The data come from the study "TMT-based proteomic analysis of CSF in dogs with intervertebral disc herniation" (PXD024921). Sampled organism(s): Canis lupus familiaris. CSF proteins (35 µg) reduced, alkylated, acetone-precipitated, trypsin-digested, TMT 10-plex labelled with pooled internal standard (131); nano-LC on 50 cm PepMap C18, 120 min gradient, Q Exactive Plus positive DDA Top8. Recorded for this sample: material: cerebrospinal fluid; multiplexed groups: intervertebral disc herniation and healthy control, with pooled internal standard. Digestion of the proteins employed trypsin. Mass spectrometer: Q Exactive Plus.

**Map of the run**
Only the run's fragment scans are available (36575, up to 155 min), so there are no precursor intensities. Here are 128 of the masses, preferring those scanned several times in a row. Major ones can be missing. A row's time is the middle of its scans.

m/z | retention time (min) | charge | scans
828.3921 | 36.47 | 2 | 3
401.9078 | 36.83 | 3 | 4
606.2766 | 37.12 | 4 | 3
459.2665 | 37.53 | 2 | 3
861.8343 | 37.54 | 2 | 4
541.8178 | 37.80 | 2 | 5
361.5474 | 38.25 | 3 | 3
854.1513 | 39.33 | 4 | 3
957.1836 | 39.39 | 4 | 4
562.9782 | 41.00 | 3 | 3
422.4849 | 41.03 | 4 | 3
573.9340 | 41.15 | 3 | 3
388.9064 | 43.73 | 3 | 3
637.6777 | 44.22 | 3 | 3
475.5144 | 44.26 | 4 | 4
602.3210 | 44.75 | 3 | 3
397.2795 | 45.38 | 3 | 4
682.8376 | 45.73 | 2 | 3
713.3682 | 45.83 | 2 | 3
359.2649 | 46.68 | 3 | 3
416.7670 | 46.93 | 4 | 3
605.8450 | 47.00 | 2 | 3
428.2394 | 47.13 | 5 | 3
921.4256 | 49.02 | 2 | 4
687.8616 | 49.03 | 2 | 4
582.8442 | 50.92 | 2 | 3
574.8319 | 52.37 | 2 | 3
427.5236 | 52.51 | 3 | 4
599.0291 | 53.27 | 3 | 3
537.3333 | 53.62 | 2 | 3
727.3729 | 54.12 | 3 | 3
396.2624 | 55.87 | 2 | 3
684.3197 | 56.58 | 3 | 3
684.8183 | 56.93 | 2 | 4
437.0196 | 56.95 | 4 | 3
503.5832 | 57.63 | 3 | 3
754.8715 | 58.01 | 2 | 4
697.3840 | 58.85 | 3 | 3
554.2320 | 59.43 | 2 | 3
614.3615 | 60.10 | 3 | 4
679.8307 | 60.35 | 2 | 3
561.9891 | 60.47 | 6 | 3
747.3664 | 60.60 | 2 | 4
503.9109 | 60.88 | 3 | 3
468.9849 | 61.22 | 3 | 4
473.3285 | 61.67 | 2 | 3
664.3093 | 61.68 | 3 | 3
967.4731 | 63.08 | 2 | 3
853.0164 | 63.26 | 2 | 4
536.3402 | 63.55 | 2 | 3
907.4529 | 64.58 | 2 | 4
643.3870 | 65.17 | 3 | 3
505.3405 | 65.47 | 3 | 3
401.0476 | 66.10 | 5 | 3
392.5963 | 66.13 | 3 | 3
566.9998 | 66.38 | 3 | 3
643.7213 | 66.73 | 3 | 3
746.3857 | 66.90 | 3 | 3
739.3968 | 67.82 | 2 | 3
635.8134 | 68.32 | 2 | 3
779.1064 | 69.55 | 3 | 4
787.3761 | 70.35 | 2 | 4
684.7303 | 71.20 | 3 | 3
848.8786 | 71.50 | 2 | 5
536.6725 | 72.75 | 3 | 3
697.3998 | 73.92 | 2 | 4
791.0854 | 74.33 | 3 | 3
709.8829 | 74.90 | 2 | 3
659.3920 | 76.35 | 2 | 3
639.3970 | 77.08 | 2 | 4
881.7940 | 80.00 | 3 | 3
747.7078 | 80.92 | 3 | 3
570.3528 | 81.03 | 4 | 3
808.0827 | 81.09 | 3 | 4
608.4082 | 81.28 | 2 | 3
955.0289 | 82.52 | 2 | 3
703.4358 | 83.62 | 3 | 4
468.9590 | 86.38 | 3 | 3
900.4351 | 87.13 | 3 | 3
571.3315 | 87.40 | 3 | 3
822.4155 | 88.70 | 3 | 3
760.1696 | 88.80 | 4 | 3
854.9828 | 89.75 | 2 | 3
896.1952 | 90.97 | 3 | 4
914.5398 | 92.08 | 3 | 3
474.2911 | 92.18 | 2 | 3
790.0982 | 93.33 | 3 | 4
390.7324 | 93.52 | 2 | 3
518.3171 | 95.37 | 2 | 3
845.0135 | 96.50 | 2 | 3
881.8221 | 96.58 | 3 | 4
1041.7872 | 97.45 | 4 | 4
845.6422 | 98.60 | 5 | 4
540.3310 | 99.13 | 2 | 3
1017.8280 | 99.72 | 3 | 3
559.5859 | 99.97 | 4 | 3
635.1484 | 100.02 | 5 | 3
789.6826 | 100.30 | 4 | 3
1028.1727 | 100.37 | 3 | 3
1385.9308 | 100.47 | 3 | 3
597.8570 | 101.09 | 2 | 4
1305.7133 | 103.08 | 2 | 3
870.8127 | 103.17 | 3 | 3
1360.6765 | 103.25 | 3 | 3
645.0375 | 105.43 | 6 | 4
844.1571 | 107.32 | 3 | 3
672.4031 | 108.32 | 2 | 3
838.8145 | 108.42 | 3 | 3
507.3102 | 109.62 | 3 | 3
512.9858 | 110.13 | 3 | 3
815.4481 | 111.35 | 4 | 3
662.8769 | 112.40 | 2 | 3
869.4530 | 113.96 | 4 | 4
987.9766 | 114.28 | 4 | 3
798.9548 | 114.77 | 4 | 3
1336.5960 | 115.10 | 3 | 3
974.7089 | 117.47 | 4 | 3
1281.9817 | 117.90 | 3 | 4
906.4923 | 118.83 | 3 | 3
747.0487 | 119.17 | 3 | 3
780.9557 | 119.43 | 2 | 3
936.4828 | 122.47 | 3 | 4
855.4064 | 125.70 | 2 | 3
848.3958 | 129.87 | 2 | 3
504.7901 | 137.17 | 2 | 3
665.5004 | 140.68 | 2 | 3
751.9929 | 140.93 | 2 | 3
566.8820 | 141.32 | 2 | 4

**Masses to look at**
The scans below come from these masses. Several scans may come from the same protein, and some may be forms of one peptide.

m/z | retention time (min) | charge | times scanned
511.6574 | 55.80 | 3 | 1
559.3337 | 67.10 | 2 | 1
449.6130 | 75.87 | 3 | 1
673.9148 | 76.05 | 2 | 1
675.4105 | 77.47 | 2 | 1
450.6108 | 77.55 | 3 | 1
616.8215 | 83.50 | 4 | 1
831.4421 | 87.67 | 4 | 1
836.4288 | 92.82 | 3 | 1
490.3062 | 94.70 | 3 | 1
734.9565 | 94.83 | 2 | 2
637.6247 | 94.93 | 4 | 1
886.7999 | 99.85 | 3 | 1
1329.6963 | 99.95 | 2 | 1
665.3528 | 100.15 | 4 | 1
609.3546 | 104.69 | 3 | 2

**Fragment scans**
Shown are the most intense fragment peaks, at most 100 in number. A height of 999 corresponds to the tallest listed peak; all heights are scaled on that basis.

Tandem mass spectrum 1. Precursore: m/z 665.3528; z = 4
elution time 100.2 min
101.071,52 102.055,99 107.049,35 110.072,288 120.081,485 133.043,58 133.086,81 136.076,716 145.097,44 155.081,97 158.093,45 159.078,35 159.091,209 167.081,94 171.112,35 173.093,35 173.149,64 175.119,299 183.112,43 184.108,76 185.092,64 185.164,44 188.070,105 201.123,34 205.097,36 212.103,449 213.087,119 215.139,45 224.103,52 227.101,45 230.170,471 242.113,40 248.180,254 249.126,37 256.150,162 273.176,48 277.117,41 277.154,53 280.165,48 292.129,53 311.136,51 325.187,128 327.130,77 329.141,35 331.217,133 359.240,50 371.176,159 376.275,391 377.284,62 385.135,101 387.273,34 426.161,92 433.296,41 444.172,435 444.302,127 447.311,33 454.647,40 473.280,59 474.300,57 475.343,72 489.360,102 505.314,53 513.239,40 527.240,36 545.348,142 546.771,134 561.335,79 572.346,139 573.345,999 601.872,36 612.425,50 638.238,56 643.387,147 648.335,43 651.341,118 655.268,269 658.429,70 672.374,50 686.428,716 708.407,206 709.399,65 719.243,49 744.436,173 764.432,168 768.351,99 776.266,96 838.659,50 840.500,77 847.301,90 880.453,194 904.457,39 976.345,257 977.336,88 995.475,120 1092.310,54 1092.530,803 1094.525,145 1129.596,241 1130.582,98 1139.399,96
Plausible peptides: {"(+229.16)-TLEIPGSSDPNIIPDGDFSSLVR": "99%"}
Protein: C4a anaphylatoxin (LOC481722, A0A8P0PB17)
Ions assigned: [(175.119, "y1"), (387.273, "y3"), (474.300, "y4"), (561.335, "y5"), (708.407, "y6"), (880.453, "y8"), (995.475, "y9"), (1092.530, "y10"), (546.771, "y10(2+)"), (331.217, "b1"), (444.302, "b2"), (573.345, "b3"), (686.428, "b4"), (840.500, "b6"), (1129.596, "b9"), (158.093, "y1-NH3"), (651.341, "y12-NH3(2+)"), (545.348, "a3"), (224.103, "int(PGS-H2O)"), (242.113, "int(PGS)"), (325.187, "int(PNI)"), (327.130, "int(DPN)"), (385.135, "int(PDGD)"), (444.172, "int(PGSSD)"), (102.055, "E immonium"), (120.081, "F immonium"), (230.170, "intact tag")]

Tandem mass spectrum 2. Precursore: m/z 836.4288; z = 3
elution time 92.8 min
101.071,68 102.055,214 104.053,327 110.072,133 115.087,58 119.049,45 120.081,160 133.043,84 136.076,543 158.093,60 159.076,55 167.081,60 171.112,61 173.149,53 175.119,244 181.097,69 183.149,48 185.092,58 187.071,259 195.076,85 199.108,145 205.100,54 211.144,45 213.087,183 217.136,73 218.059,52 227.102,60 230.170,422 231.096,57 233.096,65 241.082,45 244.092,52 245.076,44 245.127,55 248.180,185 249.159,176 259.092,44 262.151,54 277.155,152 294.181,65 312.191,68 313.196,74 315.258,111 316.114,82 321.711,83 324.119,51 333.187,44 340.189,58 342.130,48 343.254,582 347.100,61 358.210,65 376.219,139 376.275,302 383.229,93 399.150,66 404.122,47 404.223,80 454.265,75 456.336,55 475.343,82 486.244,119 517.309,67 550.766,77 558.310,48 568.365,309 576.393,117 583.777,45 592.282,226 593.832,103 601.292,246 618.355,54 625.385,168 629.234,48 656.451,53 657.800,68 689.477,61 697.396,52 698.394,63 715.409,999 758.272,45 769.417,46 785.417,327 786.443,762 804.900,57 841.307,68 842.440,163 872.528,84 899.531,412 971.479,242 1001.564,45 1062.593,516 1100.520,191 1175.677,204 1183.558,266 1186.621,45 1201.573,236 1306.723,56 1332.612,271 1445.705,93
Plausible peptides: {"(+229.16)-LPQGC(+57.02)GEQ(+0.98)TMIYLAPTLAASR": "99%"}
Protein: C4a anaphylatoxin (LOC481722, A0A8P0PB17)
Ions assigned: [(175.119, "y1"), (262.151, "y2"), (333.187, "y3"), (404.223, "y4"), (517.309, "y5"), (618.355, "y6"), (715.409, "y7"), (358.210, "y7(2+)"), (786.443, "y8"), (899.531, "y9"), (1062.593, "y10"), (1175.677, "y11"), (1306.723, "y12"), (343.254, "b1"), (568.365, "b3"), (625.385, "b4"), (785.417, "b5"), (842.440, "b6"), (971.479, "b7"), (1100.520, "b8"), (1201.573, "b9"), (1332.612, "b10"), (1445.705, "b11"), (158.093, "y1-NH3"), (245.127, "y2-NH3"), (697.396, "y7-H2O"), (769.417, "y8-NH3"), (1183.558, "b9-H2O"), (315.258, "a1"), (159.076, "int(AS)"), (171.112, "int(PT-CO)"), (181.097, "int(PT-H2O)"), (187.071, "int(GE)"), (199.108, "int(PT)"), (205.100, "int(TM-CO)"), (213.087, "int(Q(+0.98)T-H2O)"), (218.059, "int(GC(+57.02))"), (231.096, "int(Q(+0.98)T)"), (233.096, "int(TM)"), (241.082, "int(EQ(+0.98)-H2O)"), (249.159, "int(IY-CO)"), (259.092, "int(EQ(+0.98))"), (277.155, "int(IY)"), (294.181, "int(PTL-H2O)"), (312.191, "int(PTL)"), (316.114, "int(GEQ(+0.98))"), (347.100, "int(C(+57.02)GE)"), (383.229, "int(LAPT)"), (404.122, "int(GC(+57.02)GE)"), (454.265, "int(PTLAA)"), (629.234, "int(PQGC(+57.02)GE)"), (101.071, "Q immonium"), (102.055, "E immonium"), (104.053, "M immonium"), (133.043, "C(cam) immonium"), (136.076, "Y immonium"), (230.170, "intact tag")]

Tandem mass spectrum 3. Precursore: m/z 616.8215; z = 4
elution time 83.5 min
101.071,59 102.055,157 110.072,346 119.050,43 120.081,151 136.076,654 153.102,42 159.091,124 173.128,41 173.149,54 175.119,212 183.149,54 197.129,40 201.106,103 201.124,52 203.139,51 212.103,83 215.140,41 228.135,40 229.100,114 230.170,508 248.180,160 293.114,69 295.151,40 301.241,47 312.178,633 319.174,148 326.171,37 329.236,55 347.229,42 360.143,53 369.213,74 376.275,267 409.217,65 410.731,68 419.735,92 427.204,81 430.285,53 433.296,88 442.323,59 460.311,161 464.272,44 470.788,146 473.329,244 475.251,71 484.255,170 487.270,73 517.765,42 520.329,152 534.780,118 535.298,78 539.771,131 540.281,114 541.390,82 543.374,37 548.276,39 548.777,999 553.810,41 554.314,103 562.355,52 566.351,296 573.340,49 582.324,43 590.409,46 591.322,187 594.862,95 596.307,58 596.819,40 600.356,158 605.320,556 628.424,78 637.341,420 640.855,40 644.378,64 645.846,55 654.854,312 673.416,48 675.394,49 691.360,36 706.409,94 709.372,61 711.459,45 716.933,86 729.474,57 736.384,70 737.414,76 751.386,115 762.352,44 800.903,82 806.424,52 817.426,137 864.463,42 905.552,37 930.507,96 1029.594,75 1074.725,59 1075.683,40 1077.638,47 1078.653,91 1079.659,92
Plausible peptides: {"(+229.16)-EGAIHTEEIVYELNPLDHR": "99%"}
Protein: C4a anaphylatoxin (LOC481722, A0A8P0PB17)
Ions assigned: [(175.119, "y1"), (312.178, "y2"), (427.204, "y3"), (637.341, "y5"), (319.174, "y5(2+)"), (751.386, "y6"), (864.463, "y7"), (487.270, "b3"), (600.356, "b4"), (737.414, "b5"), (369.213, "b5(2+)"), (419.735, "b6(2+)"), (484.255, "b7(2+)"), (548.777, "b8(2+)"), (605.320, "b9(2+)"), (654.854, "b10(2+)"), (736.384, "b11(2+)"), (800.903, "b12(2+)"), (295.151, "y2-NH3"), (410.731, "b6-H2O(2+)"), (475.251, "b7-H2O(2+)"), (539.771, "b8-H2O(2+)"), (596.307, "b9-H2O(2+)"), (645.846, "b10-H2O(2+)"), (212.103, "int(NP)"), (228.135, "int(LN)"), (293.114, "int(YE)"), (326.171, "int(PLD)"), (360.143, "int(TEE)"), (102.055, "E immonium"), (110.072, "H immonium"), (136.076, "Y immonium"), (230.170, "intact tag")]

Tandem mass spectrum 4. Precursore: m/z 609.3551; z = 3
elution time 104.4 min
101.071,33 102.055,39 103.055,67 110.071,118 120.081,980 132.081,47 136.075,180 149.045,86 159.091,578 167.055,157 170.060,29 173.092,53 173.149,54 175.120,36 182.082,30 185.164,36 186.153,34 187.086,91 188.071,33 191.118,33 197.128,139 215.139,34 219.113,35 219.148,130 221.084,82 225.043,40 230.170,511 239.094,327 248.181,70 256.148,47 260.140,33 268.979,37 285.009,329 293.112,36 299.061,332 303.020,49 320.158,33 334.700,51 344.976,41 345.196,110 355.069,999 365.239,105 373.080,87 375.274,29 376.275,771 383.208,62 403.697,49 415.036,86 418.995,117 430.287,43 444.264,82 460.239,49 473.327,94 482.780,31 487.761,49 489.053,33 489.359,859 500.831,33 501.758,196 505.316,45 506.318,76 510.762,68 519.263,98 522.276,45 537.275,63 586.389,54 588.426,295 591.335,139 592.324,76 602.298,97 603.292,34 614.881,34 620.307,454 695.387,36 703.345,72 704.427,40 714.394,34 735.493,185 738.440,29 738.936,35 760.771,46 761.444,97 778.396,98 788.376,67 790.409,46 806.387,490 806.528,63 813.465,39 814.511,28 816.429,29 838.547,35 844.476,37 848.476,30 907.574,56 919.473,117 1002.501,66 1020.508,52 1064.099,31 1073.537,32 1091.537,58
Plausible peptides: {"(+229.16)-DSSTWLTAFVLK(+229.16)": "99%"}
Protein: C4a anaphylatoxin (LOC481722, A0A8P0PB17)
Ions assigned: [(376.275, "y1"), (489.359, "y2"), (588.426, "y3"), (735.493, "y4"), (806.528, "y5"), (907.574, "y6"), (345.196, "b1"), (519.263, "b3"), (620.307, "b4"), (806.387, "b5"), (919.473, "b6"), (1020.508, "b7"), (602.298, "b4-H2O"), (788.376, "b5-H2O"), (1002.501, "b7-H2O"), (1073.537, "b8-H2O"), (778.396, "a5"), (173.092, "int(TA)"), (191.118, "int(AF-CO)"), (197.128, "int(LT-H2O)"), (215.139, "int(LT)"), (219.113, "int(AF)"), (320.158, "int(TAF)"), (120.081, "F immonium"), (159.091, "W immonium"), (230.170, "intact tag")]

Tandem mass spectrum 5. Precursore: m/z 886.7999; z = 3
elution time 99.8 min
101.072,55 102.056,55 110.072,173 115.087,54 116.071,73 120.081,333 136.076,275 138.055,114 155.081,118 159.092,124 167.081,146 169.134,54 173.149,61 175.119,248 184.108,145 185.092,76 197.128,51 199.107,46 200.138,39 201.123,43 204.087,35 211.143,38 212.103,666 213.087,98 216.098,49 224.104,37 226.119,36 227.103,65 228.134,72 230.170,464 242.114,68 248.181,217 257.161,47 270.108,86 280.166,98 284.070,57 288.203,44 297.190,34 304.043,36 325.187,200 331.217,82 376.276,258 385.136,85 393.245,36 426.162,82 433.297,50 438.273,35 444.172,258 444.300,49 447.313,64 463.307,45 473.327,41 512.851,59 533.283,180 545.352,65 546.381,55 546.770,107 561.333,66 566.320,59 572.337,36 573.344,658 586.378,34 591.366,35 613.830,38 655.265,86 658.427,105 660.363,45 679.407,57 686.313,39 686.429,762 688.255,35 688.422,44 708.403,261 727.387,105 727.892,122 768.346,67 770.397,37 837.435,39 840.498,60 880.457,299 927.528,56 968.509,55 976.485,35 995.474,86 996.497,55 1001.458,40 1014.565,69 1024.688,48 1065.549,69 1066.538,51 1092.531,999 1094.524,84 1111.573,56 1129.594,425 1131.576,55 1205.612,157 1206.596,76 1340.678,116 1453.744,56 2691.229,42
The same neutral mass as scan 1, in a different charge state and at about the same time. The peaks in common include scan 1's b9, y1, y5, y6, y8, y9, y10 and y10(2+).
Plausible peptides: {"(+229.16)-TLEIPGSSDPNIIPDGDFSSLVR": "99%"}
Protein: C4a anaphylatoxin (LOC481722, A0A8P0PB17)
Ions assigned: [(175.119, "y1"), (561.333, "y5"), (708.403, "y6"), (880.457, "y8"), (995.474, "y9"), (1092.531, "y10"), (546.770, "y10(2+)"), (1205.612, "y11"), (331.217, "b1"), (444.300, "b2"), (573.344, "b3"), (686.429, "b4"), (840.498, "b6"), (927.528, "b7"), (1014.565, "b8"), (1129.594, "b9"), (1340.678, "b11"), (257.161, "y2-NH3"), (1111.573, "b9-H2O"), (545.352, "a3"), (155.081, "int(PG)"), (184.108, "int(PN-CO)"), (185.092, "int(DP-CO)"), (200.138, "int(NI-CO)"), (201.123, "int(SL)"), (211.143, "int(IP)"), (212.103, "int(PN)"), (213.087, "int(DP)"), (224.104, "int(PGS-H2O)"), (228.134, "int(NI)"), (242.114, "int(PGS)"), (270.108, "int(PDG)"), (325.187, "int(PNI)"), (385.136, "int(PDGD)"), (438.273, "int(PNII)"), (444.172, "int(PGSSD)"), (102.056, "E immonium"), (120.081, "F immonium"), (230.170, "intact tag")]

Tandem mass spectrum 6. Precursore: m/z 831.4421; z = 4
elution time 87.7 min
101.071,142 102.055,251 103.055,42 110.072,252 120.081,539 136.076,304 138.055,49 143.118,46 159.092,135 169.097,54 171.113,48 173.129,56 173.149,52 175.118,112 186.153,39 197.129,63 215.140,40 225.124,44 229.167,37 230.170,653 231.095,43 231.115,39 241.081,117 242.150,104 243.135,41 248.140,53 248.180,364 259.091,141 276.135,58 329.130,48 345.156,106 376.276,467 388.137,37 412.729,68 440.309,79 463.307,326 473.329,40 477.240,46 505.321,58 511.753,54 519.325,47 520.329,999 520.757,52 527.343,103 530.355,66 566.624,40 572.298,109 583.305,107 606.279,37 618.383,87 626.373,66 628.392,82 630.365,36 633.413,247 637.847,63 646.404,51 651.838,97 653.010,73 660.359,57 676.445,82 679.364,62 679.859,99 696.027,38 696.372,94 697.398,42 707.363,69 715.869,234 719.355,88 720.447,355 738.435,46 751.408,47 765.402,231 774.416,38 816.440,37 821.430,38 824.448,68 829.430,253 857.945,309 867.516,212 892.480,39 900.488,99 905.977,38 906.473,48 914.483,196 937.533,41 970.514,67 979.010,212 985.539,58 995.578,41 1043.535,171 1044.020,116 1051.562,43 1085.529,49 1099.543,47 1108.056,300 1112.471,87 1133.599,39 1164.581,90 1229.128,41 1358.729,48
Plausible peptides: {"(+229.16)-SHELQLNNHQVQGLEEELQFSLGSK(+229.16)": "99%"}
Protein: C4a anaphylatoxin (LOC481722, A0A8P0PB17)
Ions assigned: [(376.276, "y1"), (463.307, "y2"), (520.329, "y3"), (633.413, "y4"), (720.447, "y5"), (867.516, "y6"), (995.578, "y7"), (583.305, "b3"), (824.448, "b5"), (412.729, "b5(2+)"), (937.533, "b6"), (1051.562, "b7"), (651.838, "b9(2+)"), (715.869, "b10(2+)"), (765.402, "b11(2+)"), (829.430, "b12(2+)"), (857.945, "b13(2+)"), (572.298, "b13(3+)"), (914.483, "b14(2+)"), (979.010, "b15(2+)"), (653.010, "b15(3+)"), (1043.535, "b16(2+)"), (696.027, "b16(3+)"), (1108.056, "b17(2+)"), (1164.581, "b18(2+)"), (707.363, "b10-NH3(2+)"), (905.977, "b14-NH3(2+)"), (1099.543, "b17-NH3(2+)"), (143.118, "int(GL-CO)"), (171.113, "int(GL)"), (215.140, "int(EL-CO)"), (225.124, "int(EL-H2O)"), (231.095, "int(EE-CO)"), (241.081, "int(EE-H2O)"), (242.150, "int(LQ)"), (243.135, "int(EL)"), (248.140, "int(QF-CO)"), (259.091, "int(EE)"), (276.135, "int(QF)"), (388.137, "int(EEE)"), (101.071, "Q immonium"), (102.055, "E immonium"), (110.072, "H immonium"), (120.081, "F immonium"), (230.170, "intact tag"), (906.473, "b14-NH3(2+) 13C")]

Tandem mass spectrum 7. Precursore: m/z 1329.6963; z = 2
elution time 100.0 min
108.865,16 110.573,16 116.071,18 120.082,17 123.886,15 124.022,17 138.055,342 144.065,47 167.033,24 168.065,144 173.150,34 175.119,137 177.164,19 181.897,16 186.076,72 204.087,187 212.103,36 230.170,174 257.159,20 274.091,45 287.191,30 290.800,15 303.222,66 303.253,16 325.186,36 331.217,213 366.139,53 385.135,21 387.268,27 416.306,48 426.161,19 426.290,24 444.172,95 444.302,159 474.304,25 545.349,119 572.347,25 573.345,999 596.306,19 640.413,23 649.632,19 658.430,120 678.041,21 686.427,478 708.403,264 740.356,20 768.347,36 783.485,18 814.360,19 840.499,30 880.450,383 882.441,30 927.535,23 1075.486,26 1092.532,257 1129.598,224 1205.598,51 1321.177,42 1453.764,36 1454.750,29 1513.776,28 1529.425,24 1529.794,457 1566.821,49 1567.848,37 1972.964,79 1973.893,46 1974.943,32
Same neutral mass as scan 5, in a different charge state and at about the same time. The peaks in common include scan 5's b4, b6, b7, b9, y1, y6, y8 and y10.
Plausible peptides: {"(+229.16)-TLEIPGSSDPNIIPDGDFSSLVR": "99%"}
Protein: C4a anaphylatoxin (LOC481722, A0A8P0PB17)
Ions assigned: [(175.119, "y1"), (387.268, "y3"), (474.304, "y4"), (708.403, "y6"), (880.450, "y8"), (1092.532, "y10"), (1529.794, "y14"), (1972.964, "y19"), (331.217, "b1"), (444.302, "b2"), (573.345, "b3"), (686.427, "b4"), (783.485, "b5"), (840.499, "b6"), (927.535, "b7"), (1129.598, "b9"), (1453.764, "b12"), (257.159, "y2-NH3"), (426.290, "b2-H2O"), (303.222, "a1"), (416.306, "a2"), (545.349, "a3"), (658.430, "a4"), (1321.177, "p-NH3(2+)"), (212.103, "int(PN)"), (325.186, "int(PNI)"), (385.135, "int(PDGD)"), (444.172, "int(PGSSD)"), (120.082, "F immonium"), (230.170, "intact tag")]

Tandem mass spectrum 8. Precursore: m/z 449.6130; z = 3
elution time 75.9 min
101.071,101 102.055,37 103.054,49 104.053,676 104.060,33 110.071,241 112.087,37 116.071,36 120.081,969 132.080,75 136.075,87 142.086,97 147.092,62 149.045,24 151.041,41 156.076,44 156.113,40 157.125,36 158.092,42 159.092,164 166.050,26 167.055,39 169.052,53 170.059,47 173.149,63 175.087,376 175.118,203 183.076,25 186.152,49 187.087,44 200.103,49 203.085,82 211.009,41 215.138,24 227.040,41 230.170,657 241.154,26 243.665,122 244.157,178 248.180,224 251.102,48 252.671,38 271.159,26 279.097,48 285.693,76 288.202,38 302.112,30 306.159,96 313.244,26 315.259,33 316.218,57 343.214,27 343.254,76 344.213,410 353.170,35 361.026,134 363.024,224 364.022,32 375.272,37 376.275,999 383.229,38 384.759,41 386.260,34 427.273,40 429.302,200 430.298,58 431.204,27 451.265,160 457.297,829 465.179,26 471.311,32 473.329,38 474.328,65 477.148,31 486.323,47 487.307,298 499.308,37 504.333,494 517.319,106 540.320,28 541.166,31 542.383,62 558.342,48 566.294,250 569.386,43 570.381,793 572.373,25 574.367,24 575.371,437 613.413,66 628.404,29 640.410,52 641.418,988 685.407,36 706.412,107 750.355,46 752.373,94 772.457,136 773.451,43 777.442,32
Plausible peptides: {"(+229.16)-NLLAMAQK(+229.16)": "99%"}
Protein: C4a anaphylatoxin (LOC481722, A0A8P0PB17)
Ions assigned: [(376.275, "y1"), (504.333, "y2"), (252.671, "y2(2+)"), (575.371, "y3"), (706.412, "y4"), (777.442, "y5"), (344.213, "b1"), (457.297, "b2"), (570.381, "b3"), (641.418, "b4"), (772.457, "b5"), (486.323, "y2-H2O"), (487.307, "y2-NH3"), (244.157, "y2-NH3(2+)"), (558.342, "y3-NH3"), (316.218, "a1"), (429.302, "a2"), (542.383, "a3"), (200.103, "int(AQ)"), (203.085, "int(AM)"), (101.071, "Q immonium"), (104.053, "M immonium"), (230.170, "intact tag")]

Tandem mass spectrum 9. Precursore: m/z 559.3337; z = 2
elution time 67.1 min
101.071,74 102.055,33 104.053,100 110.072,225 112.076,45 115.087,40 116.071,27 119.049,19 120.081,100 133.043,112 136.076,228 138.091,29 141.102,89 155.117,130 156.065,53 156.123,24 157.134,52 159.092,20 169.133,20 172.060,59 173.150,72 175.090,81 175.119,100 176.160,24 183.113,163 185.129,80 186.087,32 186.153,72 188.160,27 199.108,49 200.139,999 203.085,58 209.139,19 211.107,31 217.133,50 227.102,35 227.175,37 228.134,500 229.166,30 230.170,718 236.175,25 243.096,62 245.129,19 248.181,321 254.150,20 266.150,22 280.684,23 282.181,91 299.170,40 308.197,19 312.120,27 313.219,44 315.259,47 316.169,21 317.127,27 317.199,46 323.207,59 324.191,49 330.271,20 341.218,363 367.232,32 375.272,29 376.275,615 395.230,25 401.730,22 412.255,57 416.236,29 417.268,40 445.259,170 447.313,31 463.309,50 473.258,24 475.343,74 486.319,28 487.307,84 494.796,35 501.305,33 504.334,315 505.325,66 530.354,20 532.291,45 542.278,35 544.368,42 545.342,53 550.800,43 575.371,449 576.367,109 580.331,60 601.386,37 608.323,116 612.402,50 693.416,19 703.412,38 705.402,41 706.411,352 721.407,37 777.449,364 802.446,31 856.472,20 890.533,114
Relative to scan 8, the neutral mass is about 229.16 Da lighter. Recurring here: scan 8's y1, y2, y3, y4 and y5. Moved by the same mass: scan 8's b2 to 228.134, b3 to 341.218, b4 to 412.255.
Plausible peptides: {"NLLAMAQK(+229.16)": "99%"}
Protein: C4a anaphylatoxin (LOC481722, A0A8P0PB17)
Ions assigned: [(376.275, "y1"), (504.334, "y2"), (575.371, "y3"), (706.411, "y4"), (777.449, "y5"), (890.533, "y6"), (228.134, "b2"), (341.218, "b3"), (412.255, "b4"), (487.307, "y2-NH3"), (211.107, "b2-NH3"), (323.207, "b3-H2O"), (324.191, "b3-NH3"), (395.230, "b4-NH3"), (200.139, "a2"), (157.134, "int(LA-CO)"), (175.090, "int(AM-CO)"), (185.129, "int(LA)"), (203.085, "int(AM)"), (227.175, "int(LL)"), (316.169, "int(LAM)"), (101.071, "Q immonium"), (104.053, "M immonium"), (230.170, "intact tag")]

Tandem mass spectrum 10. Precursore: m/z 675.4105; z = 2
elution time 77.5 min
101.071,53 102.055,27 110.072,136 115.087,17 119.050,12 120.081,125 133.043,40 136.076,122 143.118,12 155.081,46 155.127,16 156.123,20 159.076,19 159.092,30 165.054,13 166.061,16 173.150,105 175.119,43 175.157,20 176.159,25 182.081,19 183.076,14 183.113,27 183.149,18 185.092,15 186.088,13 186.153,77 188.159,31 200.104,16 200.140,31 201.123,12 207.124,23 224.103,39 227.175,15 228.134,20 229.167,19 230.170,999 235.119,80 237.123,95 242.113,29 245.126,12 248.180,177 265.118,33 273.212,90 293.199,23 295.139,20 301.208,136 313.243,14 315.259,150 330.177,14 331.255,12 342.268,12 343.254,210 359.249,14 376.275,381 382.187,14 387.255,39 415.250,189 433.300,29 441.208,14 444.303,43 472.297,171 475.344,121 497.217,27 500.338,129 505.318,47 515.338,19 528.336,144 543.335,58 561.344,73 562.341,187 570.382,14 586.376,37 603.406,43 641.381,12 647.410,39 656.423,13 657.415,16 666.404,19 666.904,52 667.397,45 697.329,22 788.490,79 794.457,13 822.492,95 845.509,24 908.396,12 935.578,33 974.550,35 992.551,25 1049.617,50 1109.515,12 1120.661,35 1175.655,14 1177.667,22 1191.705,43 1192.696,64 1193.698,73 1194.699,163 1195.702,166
Plausible peptides: {"(+229.16)-ANLFLGEK(+229.16)": "99%"}
Protein: C4a anaphylatoxin (LOC481722, A0A8P0PB17)
Ions assigned: [(376.275, "y1"), (505.318, "y2"), (562.341, "y3"), (822.492, "y5"), (935.578, "y6"), (1049.617, "y7"), (301.208, "b1"), (415.250, "b2"), (528.336, "b3"), (788.490, "b5"), (845.509, "b6"), (974.550, "b7"), (359.249, "y1-NH3"), (657.415, "y4-H2O"), (273.212, "a1"), (387.255, "a2"), (500.338, "a3"), (666.404, "p-H2O(2+)"), (666.904, "p-NH3(2+)"), (102.055, "E immonium"), (120.081, "F immonium"), (230.170, "intact tag")]

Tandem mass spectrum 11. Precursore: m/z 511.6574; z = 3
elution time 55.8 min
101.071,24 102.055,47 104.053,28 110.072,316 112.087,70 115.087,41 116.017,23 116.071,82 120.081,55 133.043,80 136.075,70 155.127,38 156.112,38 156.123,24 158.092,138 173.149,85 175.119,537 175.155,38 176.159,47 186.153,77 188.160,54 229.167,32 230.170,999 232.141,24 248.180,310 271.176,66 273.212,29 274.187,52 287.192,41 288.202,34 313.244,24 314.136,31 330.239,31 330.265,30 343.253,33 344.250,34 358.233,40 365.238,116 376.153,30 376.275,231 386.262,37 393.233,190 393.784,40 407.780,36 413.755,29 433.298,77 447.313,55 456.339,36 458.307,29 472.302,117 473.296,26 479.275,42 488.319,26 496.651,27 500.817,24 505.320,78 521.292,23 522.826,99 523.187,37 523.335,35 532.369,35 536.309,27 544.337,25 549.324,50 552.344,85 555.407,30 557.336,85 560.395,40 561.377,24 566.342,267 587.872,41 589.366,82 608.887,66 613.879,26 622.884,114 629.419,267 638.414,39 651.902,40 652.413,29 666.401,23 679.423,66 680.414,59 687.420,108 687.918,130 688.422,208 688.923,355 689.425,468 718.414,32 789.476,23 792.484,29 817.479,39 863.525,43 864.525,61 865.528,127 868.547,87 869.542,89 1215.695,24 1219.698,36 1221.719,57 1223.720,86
Plausible peptides: {"(+229.16)-QK(+229.16)VETSILR at M+1": "99%"}
Protein: C4a anaphylatoxin (LOC481722, A0A8P0PB17)
Ions assigned: [(175.119, "y1"), (288.202, "y2"), (488.319, "y4"), (589.366, "y5"), (718.414, "y6"), (817.479, "y7"), (587.872, "y8(2+)"), (407.780, "b3(2+)"), (472.302, "b4(2+)"), (522.826, "b5(2+)"), (566.342, "b6(2+)"), (622.884, "b7(2+)"), (679.423, "b8(2+)"), (158.092, "y1-NH3"), (271.176, "y2-NH3"), (557.336, "b6-H2O(2+)"), (613.879, "b7-H2O(2+)"), (505.320, "p-H2O(3+)"), (687.420, "int(K(+229.16)VET)"), (101.071, "Q immonium"), (102.055, "E immonium"), (112.087, "R-NH3 immonium"), (230.170, "intact tag"), (688.422, "int(K(+229.16)VET) 13C")]

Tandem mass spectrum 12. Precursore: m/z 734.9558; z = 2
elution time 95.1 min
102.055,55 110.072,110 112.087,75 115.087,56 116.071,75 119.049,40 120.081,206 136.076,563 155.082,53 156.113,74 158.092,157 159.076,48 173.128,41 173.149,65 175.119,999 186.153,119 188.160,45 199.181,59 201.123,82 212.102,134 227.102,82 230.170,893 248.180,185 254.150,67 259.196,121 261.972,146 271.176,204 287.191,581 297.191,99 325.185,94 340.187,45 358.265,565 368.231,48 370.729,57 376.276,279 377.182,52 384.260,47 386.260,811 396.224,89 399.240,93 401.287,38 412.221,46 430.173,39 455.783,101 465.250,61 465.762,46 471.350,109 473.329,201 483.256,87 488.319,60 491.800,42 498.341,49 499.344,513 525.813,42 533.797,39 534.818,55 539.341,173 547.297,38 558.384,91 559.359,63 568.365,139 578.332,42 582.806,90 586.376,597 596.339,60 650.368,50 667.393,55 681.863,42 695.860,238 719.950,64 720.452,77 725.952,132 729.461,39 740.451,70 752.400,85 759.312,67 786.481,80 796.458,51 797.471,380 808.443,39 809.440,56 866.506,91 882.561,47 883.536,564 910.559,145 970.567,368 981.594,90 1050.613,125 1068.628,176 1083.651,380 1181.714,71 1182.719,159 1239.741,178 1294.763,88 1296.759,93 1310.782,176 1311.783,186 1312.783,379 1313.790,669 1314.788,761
Plausible peptides: {"(+229.16)-GVLSPGGLASLLR": "99%"}
Protein: C4a anaphylatoxin (LOC481722, A0A8P0PB17)
Ions assigned: [(175.119, "y1"), (401.287, "y3"), (488.319, "y4"), (559.359, "y5"), (729.461, "y7"), (786.481, "y8"), (883.536, "y9"), (970.567, "y10"), (1083.651, "y11"), (1182.719, "y12"), (287.191, "b1"), (386.260, "b2"), (499.344, "b3"), (586.376, "b4"), (740.451, "b6"), (797.471, "b7"), (910.559, "b8"), (981.594, "b9"), (1068.628, "b10"), (1181.714, "b11"), (158.092, "y1-NH3"), (271.176, "y2-NH3"), (384.260, "y3-NH3"), (866.506, "y9-NH3"), (568.365, "b4-H2O"), (1050.613, "b10-H2O"), (259.196, "a1"), (358.265, "a2"), (471.350, "a3"), (558.384, "a4"), (882.561, "a8"), (725.952, "p-H2O(2+)"), (155.082, "int(PG)"), (159.076, "int(AS)"), (173.128, "int(LS-CO)"), (201.123, "int(LS)"), (212.102, "int(PGG)"), (325.185, "int(PGGL)"), (396.224, "int(PGGLA)"), (483.256, "int(PGGLAS)"), (112.087, "R-NH3 immonium"), (230.170, "intact tag")]

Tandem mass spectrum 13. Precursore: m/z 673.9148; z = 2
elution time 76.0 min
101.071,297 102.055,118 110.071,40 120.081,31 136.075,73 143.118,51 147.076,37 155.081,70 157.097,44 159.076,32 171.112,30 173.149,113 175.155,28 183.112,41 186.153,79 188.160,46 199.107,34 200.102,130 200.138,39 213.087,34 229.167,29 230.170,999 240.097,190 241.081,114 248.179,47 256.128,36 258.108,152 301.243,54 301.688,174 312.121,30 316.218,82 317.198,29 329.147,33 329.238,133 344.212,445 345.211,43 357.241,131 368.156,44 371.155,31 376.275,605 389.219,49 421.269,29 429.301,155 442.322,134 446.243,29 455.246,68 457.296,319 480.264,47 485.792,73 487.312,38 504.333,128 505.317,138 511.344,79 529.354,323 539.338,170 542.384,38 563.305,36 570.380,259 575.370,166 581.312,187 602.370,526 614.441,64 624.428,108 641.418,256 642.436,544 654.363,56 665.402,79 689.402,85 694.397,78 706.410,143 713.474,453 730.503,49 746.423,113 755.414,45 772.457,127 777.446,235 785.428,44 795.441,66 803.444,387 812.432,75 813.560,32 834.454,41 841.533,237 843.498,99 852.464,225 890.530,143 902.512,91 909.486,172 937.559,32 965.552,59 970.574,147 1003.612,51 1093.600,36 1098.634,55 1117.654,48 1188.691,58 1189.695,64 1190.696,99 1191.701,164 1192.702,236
Same neutral mass as scan 8, in a different charge state and at about the same time. Shared peaks include scan 8's b3, b4, b5, y1, y2, y3, y4 and y5.
Plausible peptides: {"(+229.16)-NLLAMAQK(+229.16)": "99%"}
Protein: C4a anaphylatoxin (LOC481722, A0A8P0PB17)
Ions assigned: [(376.275, "y1"), (504.333, "y2"), (575.370, "y3"), (706.410, "y4"), (777.446, "y5"), (890.530, "y6"), (1003.612, "y7"), (344.212, "b1"), (457.296, "b2"), (570.380, "b3"), (641.418, "b4"), (772.457, "b5"), (843.498, "b6"), (487.312, "y2-NH3"), (316.218, "a1"), (429.301, "a2"), (542.384, "a3"), (665.402, "p-NH3(2+)"), (101.071, "Q immonium"), (230.170, "intact tag")]

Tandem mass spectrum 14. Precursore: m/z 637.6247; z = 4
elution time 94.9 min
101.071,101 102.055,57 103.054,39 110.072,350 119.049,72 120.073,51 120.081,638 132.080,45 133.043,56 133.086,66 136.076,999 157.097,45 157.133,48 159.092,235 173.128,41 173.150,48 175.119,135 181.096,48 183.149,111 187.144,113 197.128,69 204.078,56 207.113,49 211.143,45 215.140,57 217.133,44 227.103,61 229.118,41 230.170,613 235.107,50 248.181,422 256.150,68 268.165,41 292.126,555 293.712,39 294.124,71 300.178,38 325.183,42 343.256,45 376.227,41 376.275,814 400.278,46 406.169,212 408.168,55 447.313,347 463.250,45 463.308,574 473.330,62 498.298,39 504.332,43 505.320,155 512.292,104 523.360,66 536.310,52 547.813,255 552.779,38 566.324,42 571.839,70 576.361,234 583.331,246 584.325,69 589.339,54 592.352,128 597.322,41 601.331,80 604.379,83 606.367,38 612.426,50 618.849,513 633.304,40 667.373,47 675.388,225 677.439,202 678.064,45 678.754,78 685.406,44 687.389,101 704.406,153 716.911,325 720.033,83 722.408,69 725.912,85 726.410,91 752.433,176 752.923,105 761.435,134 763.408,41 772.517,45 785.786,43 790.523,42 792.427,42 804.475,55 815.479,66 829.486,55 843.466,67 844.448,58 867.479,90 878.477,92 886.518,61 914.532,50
Plausible peptides: {"(+229.16)-ASVGTLGAHAAAITAYALTLSK(+229.16) at M+2": "99%"}
Protein: C4a anaphylatoxin (LOC481722, A0A8P0PB17)
Ions assigned: [(376.275, "y1"), (463.308, "y2"), (677.439, "y4"), (790.523, "y5"), (815.479, "b7"), (886.518, "b8"), (512.292, "b9(2+)"), (547.813, "b10(2+)"), (583.331, "b11(2+)"), (618.849, "b12(2+)"), (675.388, "b13(2+)"), (725.912, "b14(2+)"), (761.435, "b15(2+)"), (878.477, "b17(2+)"), (772.517, "y5-H2O"), (716.911, "b14-H2O(2+)"), (752.433, "b15-H2O(2+)"), (157.097, "int(VG)"), (187.144, "int(TL-CO)"), (197.128, "int(TL-H2O)"), (207.113, "int(AY-CO)"), (215.140, "int(TL)"), (235.107, "int(AY)"), (110.072, "H immonium"), (136.076, "Y immonium"), (230.170, "intact tag"), (726.410, "b14(2+) 13C")]

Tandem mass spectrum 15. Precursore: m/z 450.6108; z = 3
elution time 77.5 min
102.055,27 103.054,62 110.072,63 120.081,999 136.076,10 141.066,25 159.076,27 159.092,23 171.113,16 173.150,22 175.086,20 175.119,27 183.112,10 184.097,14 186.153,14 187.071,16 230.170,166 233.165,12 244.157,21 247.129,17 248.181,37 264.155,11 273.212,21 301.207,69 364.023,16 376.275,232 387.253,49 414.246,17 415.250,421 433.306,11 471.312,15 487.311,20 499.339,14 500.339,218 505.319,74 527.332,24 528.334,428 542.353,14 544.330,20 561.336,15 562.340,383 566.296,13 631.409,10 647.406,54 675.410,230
The same neutral mass as scan 10, in a different charge state and at about the same time. The peaks in common include that scan's b1, b2, b3, y1, y2 and y3.
Plausible peptides: {"(+229.16)-ANLFLGEK(+229.16)": "99%"}
Protein: C4a anaphylatoxin (LOC481722, A0A8P0PB17)
Ions assigned: [(376.275, "y1"), (505.319, "y2"), (562.340, "y3"), (301.207, "b1"), (415.250, "b2"), (528.334, "b3"), (487.311, "y2-H2O"), (244.157, "y2-H2O(2+)"), (544.330, "y3-H2O"), (273.212, "a1"), (387.253, "a2"), (500.339, "a3"), (675.410, "p(2+)"), (159.076, "int(GE-CO)"), (171.113, "int(LG)"), (187.071, "int(GE)"), (102.055, "E immonium"), (120.081, "F immonium"), (230.170, "intact tag")]

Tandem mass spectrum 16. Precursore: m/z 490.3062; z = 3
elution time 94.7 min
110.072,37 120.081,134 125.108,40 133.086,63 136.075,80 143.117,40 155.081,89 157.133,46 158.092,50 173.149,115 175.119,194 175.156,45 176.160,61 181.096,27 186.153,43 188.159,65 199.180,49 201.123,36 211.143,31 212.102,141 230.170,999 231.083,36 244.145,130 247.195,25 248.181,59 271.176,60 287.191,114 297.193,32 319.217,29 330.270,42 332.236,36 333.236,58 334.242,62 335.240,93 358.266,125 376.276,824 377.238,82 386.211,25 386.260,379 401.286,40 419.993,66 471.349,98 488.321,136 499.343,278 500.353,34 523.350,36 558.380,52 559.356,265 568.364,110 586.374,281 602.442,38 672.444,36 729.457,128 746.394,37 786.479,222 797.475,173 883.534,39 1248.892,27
The same neutral mass as scan 12, at another charge and at about the same time. Shared peaks include that scan's b7, y1, y3, y4, y5, y7, y8 and y9.
Plausible peptides: {"(+229.16)-GVLSPGGLASLLR": "99%"}
Protein: C4a anaphylatoxin (LOC481722, A0A8P0PB17)
Ions assigned: [(175.119, "y1"), (401.286, "y3"), (488.321, "y4"), (559.356, "y5"), (672.444, "y6"), (729.457, "y7"), (786.479, "y8"), (883.534, "y9"), (287.191, "b1"), (386.260, "b2"), (499.343, "b3"), (586.374, "b4"), (797.475, "b7"), (158.092, "y1-NH3"), (271.176, "y2-NH3"), (568.364, "b4-H2O"), (358.266, "a2"), (471.349, "a3"), (558.380, "a4"), (155.081, "int(PG)"), (201.123, "int(LS)"), (212.102, "int(PGG)"), (230.170, "intact tag")]

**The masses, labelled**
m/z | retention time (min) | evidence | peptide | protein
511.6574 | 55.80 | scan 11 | (+229.16)-QK(+229.16)VETSILR at M+1 | C4a anaphylatoxin (A0A8P0PB17)
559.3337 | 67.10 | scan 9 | NLLAMAQK(+229.16) | C4a anaphylatoxin (A0A8P0PB17)
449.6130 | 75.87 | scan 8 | (+229.16)-NLLAMAQK(+229.16) | C4a anaphylatoxin (A0A8P0PB17)
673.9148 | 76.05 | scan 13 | (+229.16)-NLLAMAQK(+229.16) | C4a anaphylatoxin (A0A8P0PB17)
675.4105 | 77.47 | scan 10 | (+229.16)-ANLFLGEK(+229.16) | C4a anaphylatoxin (A0A8P0PB17)
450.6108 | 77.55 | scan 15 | (+229.16)-ANLFLGEK(+229.16) | C4a anaphylatoxin (A0A8P0PB17)
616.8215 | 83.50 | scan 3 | (+229.16)-EGAIHTEEIVYELNPLDHR | C4a anaphylatoxin (A0A8P0PB17)
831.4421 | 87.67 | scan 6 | (+229.16)-SHELQLNNHQVQGLEEELQFSLGSK(+229.16) | C4a anaphylatoxin (A0A8P0PB17)
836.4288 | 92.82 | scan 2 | (+229.16)-LPQGC(+57.02)GEQ(+0.98)TMIYLAPTLAASR | C4a anaphylatoxin (A0A8P0PB17)
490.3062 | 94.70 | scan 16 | (+229.16)-GVLSPGGLASLLR | C4a anaphylatoxin (A0A8P0PB17)
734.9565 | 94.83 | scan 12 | (+229.16)-GVLSPGGLASLLR | C4a anaphylatoxin (A0A8P0PB17)
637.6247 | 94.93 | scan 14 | (+229.16)-ASVGTLGAHAAAITAYALTLSK(+229.16) at M+2 | C4a anaphylatoxin (A0A8P0PB17)
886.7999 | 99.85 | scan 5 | (+229.16)-TLEIPGSSDPNIIPDGDFSSLVR | C4a anaphylatoxin (A0A8P0PB17)
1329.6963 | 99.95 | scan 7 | (+229.16)-TLEIPGSSDPNIIPDGDFSSLVR | C4a anaphylatoxin (A0A8P0PB17)
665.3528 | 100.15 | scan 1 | (+229.16)-TLEIPGSSDPNIIPDGDFSSLVR | C4a anaphylatoxin (A0A8P0PB17)
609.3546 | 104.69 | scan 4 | (+229.16)-DSSTWLTAFVLK(+229.16) | C4a anaphylatoxin (A0A8P0PB17)

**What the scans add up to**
- Scans 1, 2, 3, 4, 5, 6, 7, 8, 9, 10, 11, 12, 13, 14, 15 and 16: 10 peptides of C4a anaphylatoxin (LOC481722, A0A8P0PB17). These scans cover residues 1090-1108, 1111-1133, 1147-1180, 1227-1238, 1320-1358, 1370-1377 and 1495-1519 of its 1898 residues.